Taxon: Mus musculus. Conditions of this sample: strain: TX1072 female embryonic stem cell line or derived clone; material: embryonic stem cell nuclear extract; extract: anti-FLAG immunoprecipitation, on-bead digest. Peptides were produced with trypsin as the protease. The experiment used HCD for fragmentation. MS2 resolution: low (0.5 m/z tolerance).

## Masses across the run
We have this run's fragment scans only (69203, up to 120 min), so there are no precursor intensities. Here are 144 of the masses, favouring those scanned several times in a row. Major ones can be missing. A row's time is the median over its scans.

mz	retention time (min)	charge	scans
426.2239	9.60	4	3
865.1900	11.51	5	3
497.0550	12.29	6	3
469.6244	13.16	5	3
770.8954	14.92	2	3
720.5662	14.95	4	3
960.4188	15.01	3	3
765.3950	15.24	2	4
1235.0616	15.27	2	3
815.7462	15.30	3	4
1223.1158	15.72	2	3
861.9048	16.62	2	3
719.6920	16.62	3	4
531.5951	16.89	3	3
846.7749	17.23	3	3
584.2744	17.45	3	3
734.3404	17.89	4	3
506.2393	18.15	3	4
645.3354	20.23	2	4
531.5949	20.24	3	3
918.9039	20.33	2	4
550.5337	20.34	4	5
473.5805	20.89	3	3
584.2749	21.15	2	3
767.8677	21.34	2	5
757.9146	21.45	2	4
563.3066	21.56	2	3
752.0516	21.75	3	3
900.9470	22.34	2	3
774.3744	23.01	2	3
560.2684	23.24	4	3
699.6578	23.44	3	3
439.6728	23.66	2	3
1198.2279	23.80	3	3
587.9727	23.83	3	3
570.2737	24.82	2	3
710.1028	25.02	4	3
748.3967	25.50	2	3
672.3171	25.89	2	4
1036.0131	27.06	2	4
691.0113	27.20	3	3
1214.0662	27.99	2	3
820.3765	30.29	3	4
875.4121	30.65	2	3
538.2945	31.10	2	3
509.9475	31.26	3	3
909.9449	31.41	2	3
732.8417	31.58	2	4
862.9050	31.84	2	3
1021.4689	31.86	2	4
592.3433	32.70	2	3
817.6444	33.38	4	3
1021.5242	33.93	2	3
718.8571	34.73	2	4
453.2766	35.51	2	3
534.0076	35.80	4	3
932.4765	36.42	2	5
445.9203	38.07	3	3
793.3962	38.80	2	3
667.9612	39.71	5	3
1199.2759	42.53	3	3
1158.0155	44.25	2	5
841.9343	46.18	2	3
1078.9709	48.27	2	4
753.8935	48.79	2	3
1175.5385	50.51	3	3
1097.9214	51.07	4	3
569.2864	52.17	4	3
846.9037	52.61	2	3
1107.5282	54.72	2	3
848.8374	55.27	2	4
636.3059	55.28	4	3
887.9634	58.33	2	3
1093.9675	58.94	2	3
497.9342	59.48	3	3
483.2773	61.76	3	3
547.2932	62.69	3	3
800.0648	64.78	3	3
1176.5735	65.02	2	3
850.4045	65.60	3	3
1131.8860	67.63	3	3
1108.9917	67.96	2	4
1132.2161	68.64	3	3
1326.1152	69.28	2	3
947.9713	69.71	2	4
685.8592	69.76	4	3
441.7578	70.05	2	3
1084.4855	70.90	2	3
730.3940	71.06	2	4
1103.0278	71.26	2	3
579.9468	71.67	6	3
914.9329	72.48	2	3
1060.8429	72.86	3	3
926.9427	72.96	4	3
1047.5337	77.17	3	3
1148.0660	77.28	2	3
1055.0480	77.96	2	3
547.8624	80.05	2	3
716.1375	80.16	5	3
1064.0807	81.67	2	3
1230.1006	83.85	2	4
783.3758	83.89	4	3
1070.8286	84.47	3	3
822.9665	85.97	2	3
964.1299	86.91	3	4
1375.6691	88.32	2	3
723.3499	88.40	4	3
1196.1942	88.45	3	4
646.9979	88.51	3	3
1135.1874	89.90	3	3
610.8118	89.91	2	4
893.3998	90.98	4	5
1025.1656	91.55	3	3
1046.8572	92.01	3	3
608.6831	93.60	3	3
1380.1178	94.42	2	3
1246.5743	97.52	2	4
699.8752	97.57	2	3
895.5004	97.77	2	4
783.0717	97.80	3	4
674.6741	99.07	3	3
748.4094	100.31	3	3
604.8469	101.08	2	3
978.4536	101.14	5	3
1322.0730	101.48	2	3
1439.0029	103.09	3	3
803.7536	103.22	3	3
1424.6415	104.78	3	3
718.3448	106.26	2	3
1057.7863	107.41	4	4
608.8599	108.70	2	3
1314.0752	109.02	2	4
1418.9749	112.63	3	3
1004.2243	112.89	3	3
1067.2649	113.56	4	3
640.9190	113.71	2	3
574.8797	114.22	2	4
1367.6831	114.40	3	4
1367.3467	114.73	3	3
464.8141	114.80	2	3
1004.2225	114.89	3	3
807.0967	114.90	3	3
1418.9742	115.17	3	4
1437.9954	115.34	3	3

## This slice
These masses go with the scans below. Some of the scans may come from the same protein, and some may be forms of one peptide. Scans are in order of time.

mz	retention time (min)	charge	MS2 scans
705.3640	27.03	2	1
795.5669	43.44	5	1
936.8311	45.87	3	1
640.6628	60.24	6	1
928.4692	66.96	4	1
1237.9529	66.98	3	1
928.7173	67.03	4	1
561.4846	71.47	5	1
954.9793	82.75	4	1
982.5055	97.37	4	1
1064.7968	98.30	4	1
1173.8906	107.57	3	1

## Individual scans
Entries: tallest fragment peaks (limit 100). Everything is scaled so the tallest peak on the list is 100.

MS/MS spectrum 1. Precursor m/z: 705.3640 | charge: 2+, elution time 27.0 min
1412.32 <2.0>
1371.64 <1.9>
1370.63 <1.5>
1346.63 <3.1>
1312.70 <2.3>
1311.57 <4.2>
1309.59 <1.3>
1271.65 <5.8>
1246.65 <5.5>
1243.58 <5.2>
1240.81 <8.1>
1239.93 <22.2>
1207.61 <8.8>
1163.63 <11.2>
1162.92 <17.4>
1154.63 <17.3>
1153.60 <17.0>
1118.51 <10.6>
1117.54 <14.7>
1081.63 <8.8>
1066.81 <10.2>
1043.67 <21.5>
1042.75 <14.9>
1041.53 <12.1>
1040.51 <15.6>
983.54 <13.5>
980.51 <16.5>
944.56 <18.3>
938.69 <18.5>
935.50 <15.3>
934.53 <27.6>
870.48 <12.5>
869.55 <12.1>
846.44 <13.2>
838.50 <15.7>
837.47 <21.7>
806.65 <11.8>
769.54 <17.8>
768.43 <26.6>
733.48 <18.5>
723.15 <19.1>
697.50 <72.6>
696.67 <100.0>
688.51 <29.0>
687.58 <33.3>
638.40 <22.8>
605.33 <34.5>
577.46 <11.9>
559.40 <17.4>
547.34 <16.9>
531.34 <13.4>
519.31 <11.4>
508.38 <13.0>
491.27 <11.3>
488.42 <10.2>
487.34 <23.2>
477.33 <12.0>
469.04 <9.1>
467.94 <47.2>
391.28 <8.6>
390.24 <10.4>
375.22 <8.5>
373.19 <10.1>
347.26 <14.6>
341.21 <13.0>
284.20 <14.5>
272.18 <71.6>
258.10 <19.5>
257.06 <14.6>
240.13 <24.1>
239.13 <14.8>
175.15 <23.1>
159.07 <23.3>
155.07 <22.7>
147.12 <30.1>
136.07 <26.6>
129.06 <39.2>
Ranked matches:
* QQLGHIEAWAEK (confidence 99%)
Source protein: Afadin (Afdn, Q9QZQ1)
Fragment ions:
129.06,y1-H2O
147.12,y1
159.07,imm. W
239.13,b2-H2O
240.13,b2-NH3
257.06,b2
258.10,y2-H2O
347.26,y3
547.34,b5-NH3
577.46,y10++
696.67,precursor-H2O++
733.48,y6
846.44,y7
983.54,y8
1040.51,y9
1041.53,y9 isotope
1117.54,b10-NH3
1118.51,b10-NH3 isotope
1153.60,y10
1246.65,b11-NH3

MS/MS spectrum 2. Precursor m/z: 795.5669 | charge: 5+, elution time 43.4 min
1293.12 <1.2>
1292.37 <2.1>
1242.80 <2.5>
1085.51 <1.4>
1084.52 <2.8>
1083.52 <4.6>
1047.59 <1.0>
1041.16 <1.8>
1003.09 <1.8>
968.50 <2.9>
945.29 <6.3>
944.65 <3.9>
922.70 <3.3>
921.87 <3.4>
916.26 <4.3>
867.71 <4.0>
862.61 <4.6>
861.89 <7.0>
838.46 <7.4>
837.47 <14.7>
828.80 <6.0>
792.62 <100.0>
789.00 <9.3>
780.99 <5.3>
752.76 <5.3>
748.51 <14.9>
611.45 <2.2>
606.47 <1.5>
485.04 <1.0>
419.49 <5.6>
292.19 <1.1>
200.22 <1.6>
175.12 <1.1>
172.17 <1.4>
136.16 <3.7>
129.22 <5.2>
Ranked matches:
* QASDKEERPSQGDDSENSRLAAEVYKDMPETSFTR (confidence 90%)
Source protein: Afadin (Afdn, Q9QZQ1)
Fragment ions:
136.16,imm. Y
172.17,a2
175.12,y1
200.22,b2
419.49,y7++
611.45,y5
837.47,y7
838.46,y7 isotope
944.65,b8
968.50,y8
1083.52,y9
1084.52,y9 isotope

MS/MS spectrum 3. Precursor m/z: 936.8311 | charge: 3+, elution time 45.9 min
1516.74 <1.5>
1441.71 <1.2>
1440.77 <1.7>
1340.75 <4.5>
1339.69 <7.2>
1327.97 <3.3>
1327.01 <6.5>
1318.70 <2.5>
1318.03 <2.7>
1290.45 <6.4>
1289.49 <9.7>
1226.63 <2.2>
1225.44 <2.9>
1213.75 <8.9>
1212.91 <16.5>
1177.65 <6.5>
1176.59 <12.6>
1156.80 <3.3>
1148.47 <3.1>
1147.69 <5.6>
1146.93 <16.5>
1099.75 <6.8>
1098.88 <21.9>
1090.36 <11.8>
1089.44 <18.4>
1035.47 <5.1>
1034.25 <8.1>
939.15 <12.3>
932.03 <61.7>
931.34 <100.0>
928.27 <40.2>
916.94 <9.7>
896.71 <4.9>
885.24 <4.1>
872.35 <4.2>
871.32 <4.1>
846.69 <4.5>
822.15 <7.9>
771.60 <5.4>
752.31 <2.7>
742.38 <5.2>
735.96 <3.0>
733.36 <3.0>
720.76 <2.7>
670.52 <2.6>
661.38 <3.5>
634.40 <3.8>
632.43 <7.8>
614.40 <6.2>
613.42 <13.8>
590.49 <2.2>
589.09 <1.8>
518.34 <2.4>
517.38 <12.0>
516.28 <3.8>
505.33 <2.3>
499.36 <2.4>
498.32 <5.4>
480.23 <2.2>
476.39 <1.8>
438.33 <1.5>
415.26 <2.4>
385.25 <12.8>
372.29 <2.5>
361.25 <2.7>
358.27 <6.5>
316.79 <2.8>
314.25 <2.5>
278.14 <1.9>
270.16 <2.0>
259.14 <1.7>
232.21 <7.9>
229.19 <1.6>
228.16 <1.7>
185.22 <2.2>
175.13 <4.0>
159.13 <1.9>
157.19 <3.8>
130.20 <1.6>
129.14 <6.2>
Ranked matches:
* RLDIDEKPLVVQLNWNKDDREGR (confidence 99%)
Source protein: Afadin (Afdn, Q9QZQ1)
Fragment ions:
129.14,a1
157.19,y1-H2O
159.13,imm. W
175.13,y1
232.21,y2
270.16,b2
316.79,y5++
361.25,y3
385.25,b3
498.32,b4
517.38,y4
518.34,y4 isotope
590.49,b10++
613.42,b5
632.43,y5
742.38,b6
1034.25,y17++
1089.44,b18++
1098.88,y18++
1146.93,b19++
1212.91,y20++
1289.49,b21++

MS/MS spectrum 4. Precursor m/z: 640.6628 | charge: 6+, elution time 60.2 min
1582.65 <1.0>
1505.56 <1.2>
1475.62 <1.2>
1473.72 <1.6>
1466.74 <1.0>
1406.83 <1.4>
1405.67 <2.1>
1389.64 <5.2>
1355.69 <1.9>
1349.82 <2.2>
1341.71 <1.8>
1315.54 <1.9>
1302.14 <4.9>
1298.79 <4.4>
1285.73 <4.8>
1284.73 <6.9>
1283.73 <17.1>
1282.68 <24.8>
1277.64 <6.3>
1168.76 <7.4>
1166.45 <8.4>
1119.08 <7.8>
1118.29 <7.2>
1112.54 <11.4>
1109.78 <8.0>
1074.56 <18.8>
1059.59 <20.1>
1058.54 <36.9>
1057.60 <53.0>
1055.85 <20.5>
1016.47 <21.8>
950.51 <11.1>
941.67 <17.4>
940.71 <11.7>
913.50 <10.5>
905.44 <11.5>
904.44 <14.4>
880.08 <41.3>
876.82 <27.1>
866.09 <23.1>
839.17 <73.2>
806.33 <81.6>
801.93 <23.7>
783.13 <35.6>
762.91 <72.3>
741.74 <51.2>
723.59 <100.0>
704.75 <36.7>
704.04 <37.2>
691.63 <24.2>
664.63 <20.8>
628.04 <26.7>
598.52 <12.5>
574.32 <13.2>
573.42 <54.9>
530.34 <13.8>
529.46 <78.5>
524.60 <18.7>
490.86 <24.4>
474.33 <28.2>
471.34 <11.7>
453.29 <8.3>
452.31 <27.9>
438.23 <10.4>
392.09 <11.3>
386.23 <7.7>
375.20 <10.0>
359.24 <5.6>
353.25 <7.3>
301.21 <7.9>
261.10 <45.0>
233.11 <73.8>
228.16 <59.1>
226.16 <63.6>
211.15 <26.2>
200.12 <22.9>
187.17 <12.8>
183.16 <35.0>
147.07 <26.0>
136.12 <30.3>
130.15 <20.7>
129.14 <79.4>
Ranked matches:
* INPYMSSPCHIEMILTEKEQIVPKPEEEVAQKK (confidence 99%)
Source protein: Large ribosomal subunit protein uL22 (Rpl17, Q9CPR4)
Fragment ions:
129.14,y1-H2O
136.12,imm. Y
147.07,y1
200.12,a2
211.15,b2-NH3
228.16,b2
386.23,y3-NH3
471.34,b4-NH3
474.33,y4
529.46,y9++
573.42,y5
574.32,y5 isotope
691.63,y12++
704.04,y18+++
741.74,y19+++
876.82,y15++
940.71,y16++
1016.47,y26+++
1055.85,y18++
1057.60,y9
1058.54,y9 isotope
1074.56,y28+++
1112.54,b10-H2O or y19++
1118.29,y29+++
1282.68,y11
1283.73,y11 isotope
1298.79,y22++

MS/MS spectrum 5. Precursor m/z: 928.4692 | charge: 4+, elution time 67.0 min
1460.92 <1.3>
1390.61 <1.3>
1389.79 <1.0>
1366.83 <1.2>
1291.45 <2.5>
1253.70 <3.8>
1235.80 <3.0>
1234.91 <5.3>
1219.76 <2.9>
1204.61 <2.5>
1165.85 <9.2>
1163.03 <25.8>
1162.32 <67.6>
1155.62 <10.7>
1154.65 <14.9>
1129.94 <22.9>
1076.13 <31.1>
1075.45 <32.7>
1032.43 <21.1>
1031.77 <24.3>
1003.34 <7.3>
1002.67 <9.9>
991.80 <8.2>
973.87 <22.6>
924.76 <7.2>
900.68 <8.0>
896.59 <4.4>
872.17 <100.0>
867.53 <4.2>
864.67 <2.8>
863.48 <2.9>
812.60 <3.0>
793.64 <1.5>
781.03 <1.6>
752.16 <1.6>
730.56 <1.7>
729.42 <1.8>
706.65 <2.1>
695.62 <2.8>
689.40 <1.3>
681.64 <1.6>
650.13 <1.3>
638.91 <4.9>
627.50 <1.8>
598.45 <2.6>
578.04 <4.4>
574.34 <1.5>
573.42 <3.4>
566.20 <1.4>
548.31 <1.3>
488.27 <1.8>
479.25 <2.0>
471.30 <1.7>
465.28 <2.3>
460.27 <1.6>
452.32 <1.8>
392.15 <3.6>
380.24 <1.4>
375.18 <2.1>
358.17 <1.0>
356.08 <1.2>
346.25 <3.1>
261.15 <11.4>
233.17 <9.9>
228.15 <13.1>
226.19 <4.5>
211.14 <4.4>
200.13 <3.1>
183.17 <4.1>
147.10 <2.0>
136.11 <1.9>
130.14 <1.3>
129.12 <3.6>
Compared with scan 4, the neutral mass is about 128.09 Da lighter. The peaks in common include scan 4's b2. Moved by the same mass, divided by the ion's charge: scan 4's y4 to 346.25 (y3 here), y9++ to 465.28 (y8++ here), y11 to 1154.65 (y10 here), y15++ to 812.60 (y14++ here), y18++ to 991.80 (y17++ here).
Ranked matches:
* INPYMSSPCHIEMILTEKEQIVPKPEEEVAQK (confidence 99%)
Source protein: Large ribosomal subunit protein uL22 (Rpl17, Q9CPR4)
Fragment ions:
129.12,y1-H2O
200.13,a2
211.14,b2-NH3
228.15,b2
346.25,y3
465.28,y8++
578.04,y10++
812.60,y14++
973.87,y25+++
991.80,y17++
1002.67,y26+++
1031.77,y27+++
1075.45,y28+++
1129.94,y29+++
1154.65,y10
1155.62,y10 isotope
1162.32,y30+++
1234.91,y21++
1253.70,y11
1291.45,y22++

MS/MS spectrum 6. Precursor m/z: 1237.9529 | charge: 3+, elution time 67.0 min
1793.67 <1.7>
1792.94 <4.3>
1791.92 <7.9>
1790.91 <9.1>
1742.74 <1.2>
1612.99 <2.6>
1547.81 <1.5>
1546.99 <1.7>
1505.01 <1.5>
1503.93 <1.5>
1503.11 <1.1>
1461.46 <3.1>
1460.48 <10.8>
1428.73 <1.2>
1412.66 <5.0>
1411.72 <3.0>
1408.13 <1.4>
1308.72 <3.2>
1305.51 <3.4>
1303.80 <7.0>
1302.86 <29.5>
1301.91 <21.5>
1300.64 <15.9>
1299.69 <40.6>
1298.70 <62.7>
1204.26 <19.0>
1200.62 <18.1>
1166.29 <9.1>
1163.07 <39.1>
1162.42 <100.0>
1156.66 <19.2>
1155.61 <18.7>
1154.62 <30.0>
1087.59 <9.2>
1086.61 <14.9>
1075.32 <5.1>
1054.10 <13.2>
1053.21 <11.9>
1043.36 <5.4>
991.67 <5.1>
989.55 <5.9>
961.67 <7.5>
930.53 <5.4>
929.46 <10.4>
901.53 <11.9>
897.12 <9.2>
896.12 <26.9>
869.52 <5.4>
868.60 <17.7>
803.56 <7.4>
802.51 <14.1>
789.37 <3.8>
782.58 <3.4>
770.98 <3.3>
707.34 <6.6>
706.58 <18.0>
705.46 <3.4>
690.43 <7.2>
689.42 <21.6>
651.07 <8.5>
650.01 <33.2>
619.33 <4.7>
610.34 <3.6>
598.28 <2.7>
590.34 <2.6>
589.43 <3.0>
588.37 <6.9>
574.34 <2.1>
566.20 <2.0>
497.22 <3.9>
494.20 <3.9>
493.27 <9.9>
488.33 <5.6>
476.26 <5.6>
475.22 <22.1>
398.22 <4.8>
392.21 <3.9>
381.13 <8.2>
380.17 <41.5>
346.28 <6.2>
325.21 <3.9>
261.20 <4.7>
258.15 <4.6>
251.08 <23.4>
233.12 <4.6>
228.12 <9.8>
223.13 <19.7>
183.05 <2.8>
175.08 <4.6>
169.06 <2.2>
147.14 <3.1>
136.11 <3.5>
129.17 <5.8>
Ranked matches:
* INPYMSSPCHIEMILTEKEQIVPKPEEEVAQK as its M+1 isotope (confidence 50%)
* INPYMSSPCHIEMILTEKEQ[Deamidated]IVPKPEEEVAQK (confidence 20%)
* anything else (confidence 30%)
Source protein: Large ribosomal subunit protein uL22 (Rpl17, Q9CPR4), if the peptide is right
Fragment ions, taking the likeliest candidate:
136.11,imm. Y
147.14,y1
223.13,y4++
228.12,b2
258.15,y2-NH3
325.21,b3
346.28,y3
488.33,b4
574.34,y5
619.33,b5
689.42,b6-NH3
690.43,b6-NH3 isotope
929.46,y8
930.53,y8 isotope
991.67,y17++
1075.32,y28+++
1154.62,y10
1155.61,y10 isotope

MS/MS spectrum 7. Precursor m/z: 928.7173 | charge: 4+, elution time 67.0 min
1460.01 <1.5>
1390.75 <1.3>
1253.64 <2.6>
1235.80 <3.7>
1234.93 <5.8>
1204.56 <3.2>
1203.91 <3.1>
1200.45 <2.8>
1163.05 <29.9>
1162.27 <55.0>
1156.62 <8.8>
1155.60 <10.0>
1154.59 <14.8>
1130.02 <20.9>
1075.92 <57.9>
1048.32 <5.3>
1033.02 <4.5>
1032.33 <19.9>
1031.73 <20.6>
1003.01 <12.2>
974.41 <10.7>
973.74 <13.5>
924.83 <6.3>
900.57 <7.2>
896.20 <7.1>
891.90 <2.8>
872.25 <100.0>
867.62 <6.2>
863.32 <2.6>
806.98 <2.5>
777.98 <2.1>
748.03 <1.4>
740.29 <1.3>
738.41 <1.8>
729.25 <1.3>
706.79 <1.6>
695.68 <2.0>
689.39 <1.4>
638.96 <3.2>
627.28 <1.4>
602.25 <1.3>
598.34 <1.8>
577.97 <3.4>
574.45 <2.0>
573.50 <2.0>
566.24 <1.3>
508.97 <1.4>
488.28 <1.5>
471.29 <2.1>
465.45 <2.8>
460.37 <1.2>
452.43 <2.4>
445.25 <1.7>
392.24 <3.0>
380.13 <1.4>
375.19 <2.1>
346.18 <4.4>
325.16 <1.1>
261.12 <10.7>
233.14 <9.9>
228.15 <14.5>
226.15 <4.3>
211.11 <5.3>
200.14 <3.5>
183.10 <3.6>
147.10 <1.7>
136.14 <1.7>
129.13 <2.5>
Ranked matches:
* INPYMSSPCHIEMILTEKEQIVPKPEEEVAQK as its M+1 isotope (confidence 90%)
Source protein: Large ribosomal subunit protein uL22 (Rpl17, Q9CPR4)
Fragment ions:
129.13,y1-H2O
200.14,a2
211.11,b2-NH3
228.15,b2
346.18,y3
465.45,y8++
471.29,b4-NH3
577.97,y10++
872.25,b8-H2O
973.74,y25+++
1031.73,y27+++
1048.32,y18++
1130.02,y29+++
1154.59,y10
1155.60,y10 isotope
1162.27,y30+++
1234.93,y21++
1253.64,y11

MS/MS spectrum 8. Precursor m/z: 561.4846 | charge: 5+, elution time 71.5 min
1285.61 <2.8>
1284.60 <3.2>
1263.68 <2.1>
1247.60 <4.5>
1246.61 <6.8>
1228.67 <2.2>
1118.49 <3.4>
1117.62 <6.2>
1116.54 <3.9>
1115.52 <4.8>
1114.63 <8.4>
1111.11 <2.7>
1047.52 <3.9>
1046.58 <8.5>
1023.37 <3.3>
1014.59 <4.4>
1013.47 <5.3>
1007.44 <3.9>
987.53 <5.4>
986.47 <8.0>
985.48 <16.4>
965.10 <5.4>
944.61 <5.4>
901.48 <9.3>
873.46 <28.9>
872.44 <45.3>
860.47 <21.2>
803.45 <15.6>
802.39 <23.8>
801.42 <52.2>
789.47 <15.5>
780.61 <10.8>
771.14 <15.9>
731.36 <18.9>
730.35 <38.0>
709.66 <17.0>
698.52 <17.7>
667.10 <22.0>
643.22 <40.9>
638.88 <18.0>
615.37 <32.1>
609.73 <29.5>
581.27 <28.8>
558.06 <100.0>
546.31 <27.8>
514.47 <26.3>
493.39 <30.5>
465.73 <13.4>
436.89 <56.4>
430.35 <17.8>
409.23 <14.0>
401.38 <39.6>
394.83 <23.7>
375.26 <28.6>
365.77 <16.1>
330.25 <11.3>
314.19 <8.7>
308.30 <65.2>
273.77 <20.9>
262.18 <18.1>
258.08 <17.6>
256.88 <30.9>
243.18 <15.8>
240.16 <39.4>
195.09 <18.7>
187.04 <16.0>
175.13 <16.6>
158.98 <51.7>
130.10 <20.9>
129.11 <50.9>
Ranked matches:
* QQLGHIEAWAEKQGLELAADCHLSR (confidence 99%)
Source protein: Afadin (Afdn, Q9QZQ1)
Fragment ions:
129.11,b2++
158.98,imm. W
175.13,y1
240.16,b2-NH3
256.88,y4++
262.18,y2
308.30,y5++
365.77,y6++
375.26,y3
401.38,y7++
409.23,b4-H2O
436.89,y8++
493.39,y9++
514.47,y14+++
546.31,b5-H2O
581.27,y16+++
615.37,y5
643.22,y12++ or y17+++
709.66,y19+++
730.35,y6
731.36,y6 isotope
771.14,y14++
801.42,y7
802.39,y7 isotope
860.47,b8-NH3
872.44,y8
873.46,y8 isotope
985.48,y9
986.47,y9 isotope
1046.58,b9-NH3
1047.52,b9-NH3 isotope
1114.63,y10
1115.52,y10 isotope
1117.62,b10-NH3
1118.49,b10-NH3 isotope
1246.61,b11-NH3
1247.60,b11-NH3 isotope
1263.68,b11
1284.60,y12
1285.61,y12 isotope

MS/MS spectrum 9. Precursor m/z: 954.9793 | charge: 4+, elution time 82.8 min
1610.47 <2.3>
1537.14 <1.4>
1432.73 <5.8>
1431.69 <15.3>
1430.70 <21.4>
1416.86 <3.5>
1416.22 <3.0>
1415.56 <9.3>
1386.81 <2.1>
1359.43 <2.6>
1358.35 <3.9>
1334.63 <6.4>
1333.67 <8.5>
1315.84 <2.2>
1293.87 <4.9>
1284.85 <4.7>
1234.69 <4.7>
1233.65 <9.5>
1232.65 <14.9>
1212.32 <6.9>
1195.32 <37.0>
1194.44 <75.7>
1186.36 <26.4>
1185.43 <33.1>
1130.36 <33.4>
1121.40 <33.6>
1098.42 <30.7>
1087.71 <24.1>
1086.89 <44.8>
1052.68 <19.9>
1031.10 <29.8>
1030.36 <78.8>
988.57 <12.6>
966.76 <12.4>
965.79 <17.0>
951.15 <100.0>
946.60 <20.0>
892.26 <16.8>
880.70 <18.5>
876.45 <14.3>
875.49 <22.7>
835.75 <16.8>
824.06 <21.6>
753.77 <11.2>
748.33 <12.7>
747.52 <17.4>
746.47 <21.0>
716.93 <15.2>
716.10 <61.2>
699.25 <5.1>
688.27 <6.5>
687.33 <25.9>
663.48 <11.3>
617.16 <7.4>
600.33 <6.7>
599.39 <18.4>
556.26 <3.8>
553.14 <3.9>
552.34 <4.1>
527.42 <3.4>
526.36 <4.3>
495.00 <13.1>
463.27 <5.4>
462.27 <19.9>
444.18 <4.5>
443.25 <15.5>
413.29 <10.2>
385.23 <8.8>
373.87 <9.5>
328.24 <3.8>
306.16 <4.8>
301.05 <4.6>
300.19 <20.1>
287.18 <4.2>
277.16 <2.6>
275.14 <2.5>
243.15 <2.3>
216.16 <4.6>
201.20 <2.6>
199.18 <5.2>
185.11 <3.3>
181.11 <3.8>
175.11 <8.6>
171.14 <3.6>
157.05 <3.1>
Ranked matches:
* LADIIHHWNANRLDLFEISQPTEDLEFHGVMR (confidence 99%)
Source protein: Afadin (Afdn, Q9QZQ1)
Fragment ions:
175.11,y1
185.11,b2
300.19,b3
306.16,y2
373.87,y6++
413.29,b4
462.27,y4
463.27,y4 isotope
495.00,y8++
526.36,b5
552.34,y9++
599.39,y5
600.33,y5 isotope
663.48,b6
687.33,b17+++
716.10,y12++
746.47,y6
753.77,b19+++
835.75,b14++
875.49,y7
876.45,y7 isotope
892.26,b15++
965.79,b16++
988.57,y8
1030.36,b17++
1086.89,b18++
1121.40,b19-H2O++
1130.36,b19++
1185.43,b20-H2O++
1194.44,b20++
1232.65,y10
1233.65,y10 isotope
1333.67,y11
1334.63,y11 isotope
1415.56,b24++
1416.22,y24++
1430.70,y12
1431.69,y12 isotope

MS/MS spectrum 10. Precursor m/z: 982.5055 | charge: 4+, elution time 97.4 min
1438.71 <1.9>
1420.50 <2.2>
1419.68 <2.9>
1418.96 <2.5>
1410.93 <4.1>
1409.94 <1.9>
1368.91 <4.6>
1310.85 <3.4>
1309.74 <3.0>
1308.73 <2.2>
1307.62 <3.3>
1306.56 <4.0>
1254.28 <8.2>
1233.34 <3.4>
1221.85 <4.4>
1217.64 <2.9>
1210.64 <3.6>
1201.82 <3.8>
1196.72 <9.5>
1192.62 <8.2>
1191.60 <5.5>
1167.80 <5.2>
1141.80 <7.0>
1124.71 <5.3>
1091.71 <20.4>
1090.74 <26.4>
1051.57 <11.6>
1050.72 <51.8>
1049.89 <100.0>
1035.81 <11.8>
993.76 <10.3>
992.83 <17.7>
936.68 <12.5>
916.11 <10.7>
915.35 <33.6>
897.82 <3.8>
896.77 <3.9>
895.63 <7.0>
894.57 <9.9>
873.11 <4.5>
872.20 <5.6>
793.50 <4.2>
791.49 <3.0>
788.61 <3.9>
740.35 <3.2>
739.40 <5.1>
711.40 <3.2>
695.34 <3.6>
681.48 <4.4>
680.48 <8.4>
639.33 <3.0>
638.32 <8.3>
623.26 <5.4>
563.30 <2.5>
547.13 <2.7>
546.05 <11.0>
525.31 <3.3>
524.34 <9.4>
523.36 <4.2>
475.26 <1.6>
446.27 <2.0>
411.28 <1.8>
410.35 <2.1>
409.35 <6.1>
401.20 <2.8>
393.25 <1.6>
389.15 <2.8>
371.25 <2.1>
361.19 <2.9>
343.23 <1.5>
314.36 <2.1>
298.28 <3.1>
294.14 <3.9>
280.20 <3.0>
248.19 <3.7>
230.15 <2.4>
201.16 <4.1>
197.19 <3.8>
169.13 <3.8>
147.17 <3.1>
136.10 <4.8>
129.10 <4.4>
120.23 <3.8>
Ranked matches:
* REDYFGITN[Deamidated]LVEHPAQLNPPVDNDTPVTLGVYLTK (confidence 80%)
* REDYFGITNLVEHPAQ[Deamidated]LNPPVDNDTPVTLGVYLTK (confidence 5%)
* anything else (confidence 15%)
Source protein: U4/U6 small nuclear ribonucleoprotein Prp3 (Prpf3, Q922U1)
Fragment ions, taking the likeliest candidate:
120.23,imm. F
136.10,imm. Y
147.17,y1
201.16,b3++
230.15,y2-H2O
248.19,y2
361.19,y3
401.20,b3
524.34,y4
525.31,y4 isotope
546.05,y10++
623.26,y5
680.48,y6
681.48,y6 isotope
711.40,b5
793.50,y7
894.57,y8
895.63,y8 isotope
915.35,y17++
936.68,b16++
992.83,b17++
1049.89,b18++
1090.74,y10
1091.71,y10 isotope
1191.60,y11
1192.62,b10-H2O
1196.72,b21++
1210.64,b10
1254.28,b22++
1368.91,b24++
1438.71,b12

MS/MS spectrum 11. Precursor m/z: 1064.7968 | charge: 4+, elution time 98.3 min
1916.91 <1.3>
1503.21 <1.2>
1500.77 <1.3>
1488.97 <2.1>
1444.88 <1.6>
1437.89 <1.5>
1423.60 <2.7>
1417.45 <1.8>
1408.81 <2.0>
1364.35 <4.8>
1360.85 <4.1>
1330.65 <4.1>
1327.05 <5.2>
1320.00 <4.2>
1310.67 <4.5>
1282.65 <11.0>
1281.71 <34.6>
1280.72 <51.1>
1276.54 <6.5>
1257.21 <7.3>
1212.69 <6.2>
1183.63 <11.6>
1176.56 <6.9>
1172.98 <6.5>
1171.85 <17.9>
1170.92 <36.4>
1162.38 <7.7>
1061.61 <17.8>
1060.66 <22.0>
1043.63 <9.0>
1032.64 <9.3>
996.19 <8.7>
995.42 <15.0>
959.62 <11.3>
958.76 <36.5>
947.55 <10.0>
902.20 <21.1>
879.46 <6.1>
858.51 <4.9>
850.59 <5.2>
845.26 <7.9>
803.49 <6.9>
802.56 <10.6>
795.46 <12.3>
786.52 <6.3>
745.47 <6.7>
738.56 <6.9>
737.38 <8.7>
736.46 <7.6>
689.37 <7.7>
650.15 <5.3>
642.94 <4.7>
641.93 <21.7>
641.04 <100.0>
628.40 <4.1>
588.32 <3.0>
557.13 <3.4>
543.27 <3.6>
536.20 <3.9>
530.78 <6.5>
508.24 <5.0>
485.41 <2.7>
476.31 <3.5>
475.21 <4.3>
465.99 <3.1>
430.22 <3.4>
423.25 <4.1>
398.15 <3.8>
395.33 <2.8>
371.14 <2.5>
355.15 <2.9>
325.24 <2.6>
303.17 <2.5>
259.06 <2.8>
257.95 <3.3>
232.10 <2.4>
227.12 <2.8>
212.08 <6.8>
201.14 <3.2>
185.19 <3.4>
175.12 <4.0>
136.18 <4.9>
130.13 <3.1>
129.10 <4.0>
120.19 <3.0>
Ranked matches: unassigned

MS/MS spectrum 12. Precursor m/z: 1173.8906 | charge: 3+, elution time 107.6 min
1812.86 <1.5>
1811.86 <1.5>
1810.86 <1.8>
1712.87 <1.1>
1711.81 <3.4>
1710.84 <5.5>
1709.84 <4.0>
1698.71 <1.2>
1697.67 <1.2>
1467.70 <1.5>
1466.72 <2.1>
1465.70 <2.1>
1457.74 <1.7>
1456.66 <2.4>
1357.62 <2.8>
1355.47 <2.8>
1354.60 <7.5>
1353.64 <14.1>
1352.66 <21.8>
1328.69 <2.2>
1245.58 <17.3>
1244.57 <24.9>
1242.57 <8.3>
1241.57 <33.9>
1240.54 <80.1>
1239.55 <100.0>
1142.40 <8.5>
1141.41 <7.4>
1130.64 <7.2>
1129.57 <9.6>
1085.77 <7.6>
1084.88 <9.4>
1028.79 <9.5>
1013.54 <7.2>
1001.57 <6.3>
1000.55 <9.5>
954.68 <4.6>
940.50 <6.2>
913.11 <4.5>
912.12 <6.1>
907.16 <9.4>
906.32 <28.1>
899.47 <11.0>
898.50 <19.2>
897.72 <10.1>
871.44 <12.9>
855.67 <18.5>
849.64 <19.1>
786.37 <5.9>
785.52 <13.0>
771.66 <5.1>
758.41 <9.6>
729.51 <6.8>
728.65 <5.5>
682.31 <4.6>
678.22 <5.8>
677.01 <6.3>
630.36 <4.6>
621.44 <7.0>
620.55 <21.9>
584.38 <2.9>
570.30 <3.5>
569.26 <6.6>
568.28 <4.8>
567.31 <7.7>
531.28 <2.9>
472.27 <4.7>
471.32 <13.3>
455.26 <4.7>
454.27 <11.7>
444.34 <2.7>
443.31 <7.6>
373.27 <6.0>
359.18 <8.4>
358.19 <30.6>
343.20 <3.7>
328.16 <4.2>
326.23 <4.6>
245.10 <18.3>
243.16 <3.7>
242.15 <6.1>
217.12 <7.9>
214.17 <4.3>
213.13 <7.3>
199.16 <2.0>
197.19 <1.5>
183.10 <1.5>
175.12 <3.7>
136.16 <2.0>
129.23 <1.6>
Ranked matches:
* SDGRDVQLEEDPDLQLPFLLPEDGYSCDVVR (confidence 99%)
Source protein: Afadin (Afdn, Q9QZQ1)
Fragment ions:
136.16,imm. Y
242.15,b3-H2O
245.10,y4++
373.27,y3
471.32,y4-NH3
472.27,y4-NH3 isotope
531.28,b5
620.55,y11++
630.36,b6
677.01,y12++
758.41,b7
785.52,b14++
849.64,b15++
855.67,y15++
871.44,b8
898.50,y8
899.47,y8 isotope
906.32,b16++
912.12,y16++
954.68,b17++
1000.55,b9
1001.57,b9 isotope
1013.54,y9
1084.88,b19++
1129.57,b10
1130.64,b10 isotope
1141.41,b20++
1142.40,y10
1239.55,y11
1240.54,y11 isotope
1244.57,b11
1245.58,b11 isotope
1352.66,y12
1353.64,y12 isotope
1456.66,b13
1457.74,b13 isotope
1465.70,y13
1466.72,y13 isotope
1709.84,y15
1810.86,b16
1811.86,b16 isotope

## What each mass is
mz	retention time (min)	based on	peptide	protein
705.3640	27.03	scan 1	QQLGHIEAWAEK	Afdn
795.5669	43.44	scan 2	QASDKEERPSQGDDSENSRLAAEVYKDMPETSFTR	Afdn
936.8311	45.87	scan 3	RLDIDEKPLVVQLNWNKDDREGR	Afdn
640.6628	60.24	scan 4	INPYMSSPCHIEMILTEKEQIVPKPEEEVAQKK	Rpl17
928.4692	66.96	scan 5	INPYMSSPCHIEMILTEKEQIVPKPEEEVAQK	Rpl17
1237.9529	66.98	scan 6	INPYMSSPCHIEMILTEKEQIVPKPEEEVAQK as its M+1 isotope (uncertain)	Rpl17, if the peptide is right
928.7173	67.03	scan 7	INPYMSSPCHIEMILTEKEQIVPKPEEEVAQK as its M+1 isotope	Rpl17
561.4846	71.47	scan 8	QQLGHIEAWAEKQGLELAADCHLSR	Afdn
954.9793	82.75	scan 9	LADIIHHWNANRLDLFEISQPTEDLEFHGVMR	Afdn
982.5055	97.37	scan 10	REDYFGITN[Deamidated]LVEHPAQLNPPVDNDTPVTLGVYLTK (site uncertain)	Prpf3
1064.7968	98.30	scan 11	unassigned	-
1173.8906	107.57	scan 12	SDGRDVQLEEDPDLQLPFLLPEDGYSCDVVR	Afdn

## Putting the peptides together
- Scans 1, 2, 3, 8, 9 and 12: 6 peptides of Afadin (Afdn, Q9QZQ1). These scans cover residues 13-44, 103-125, 179-213, 821-845 and 916-946 of its 1820 residues.
- Scans 4, 5 and 7: 2 peptides of Large ribosomal subunit protein uL22 (Rpl17, Q9CPR4). These scans cover residues 136-168 of its 184 residues. Scan 6 may belong here too.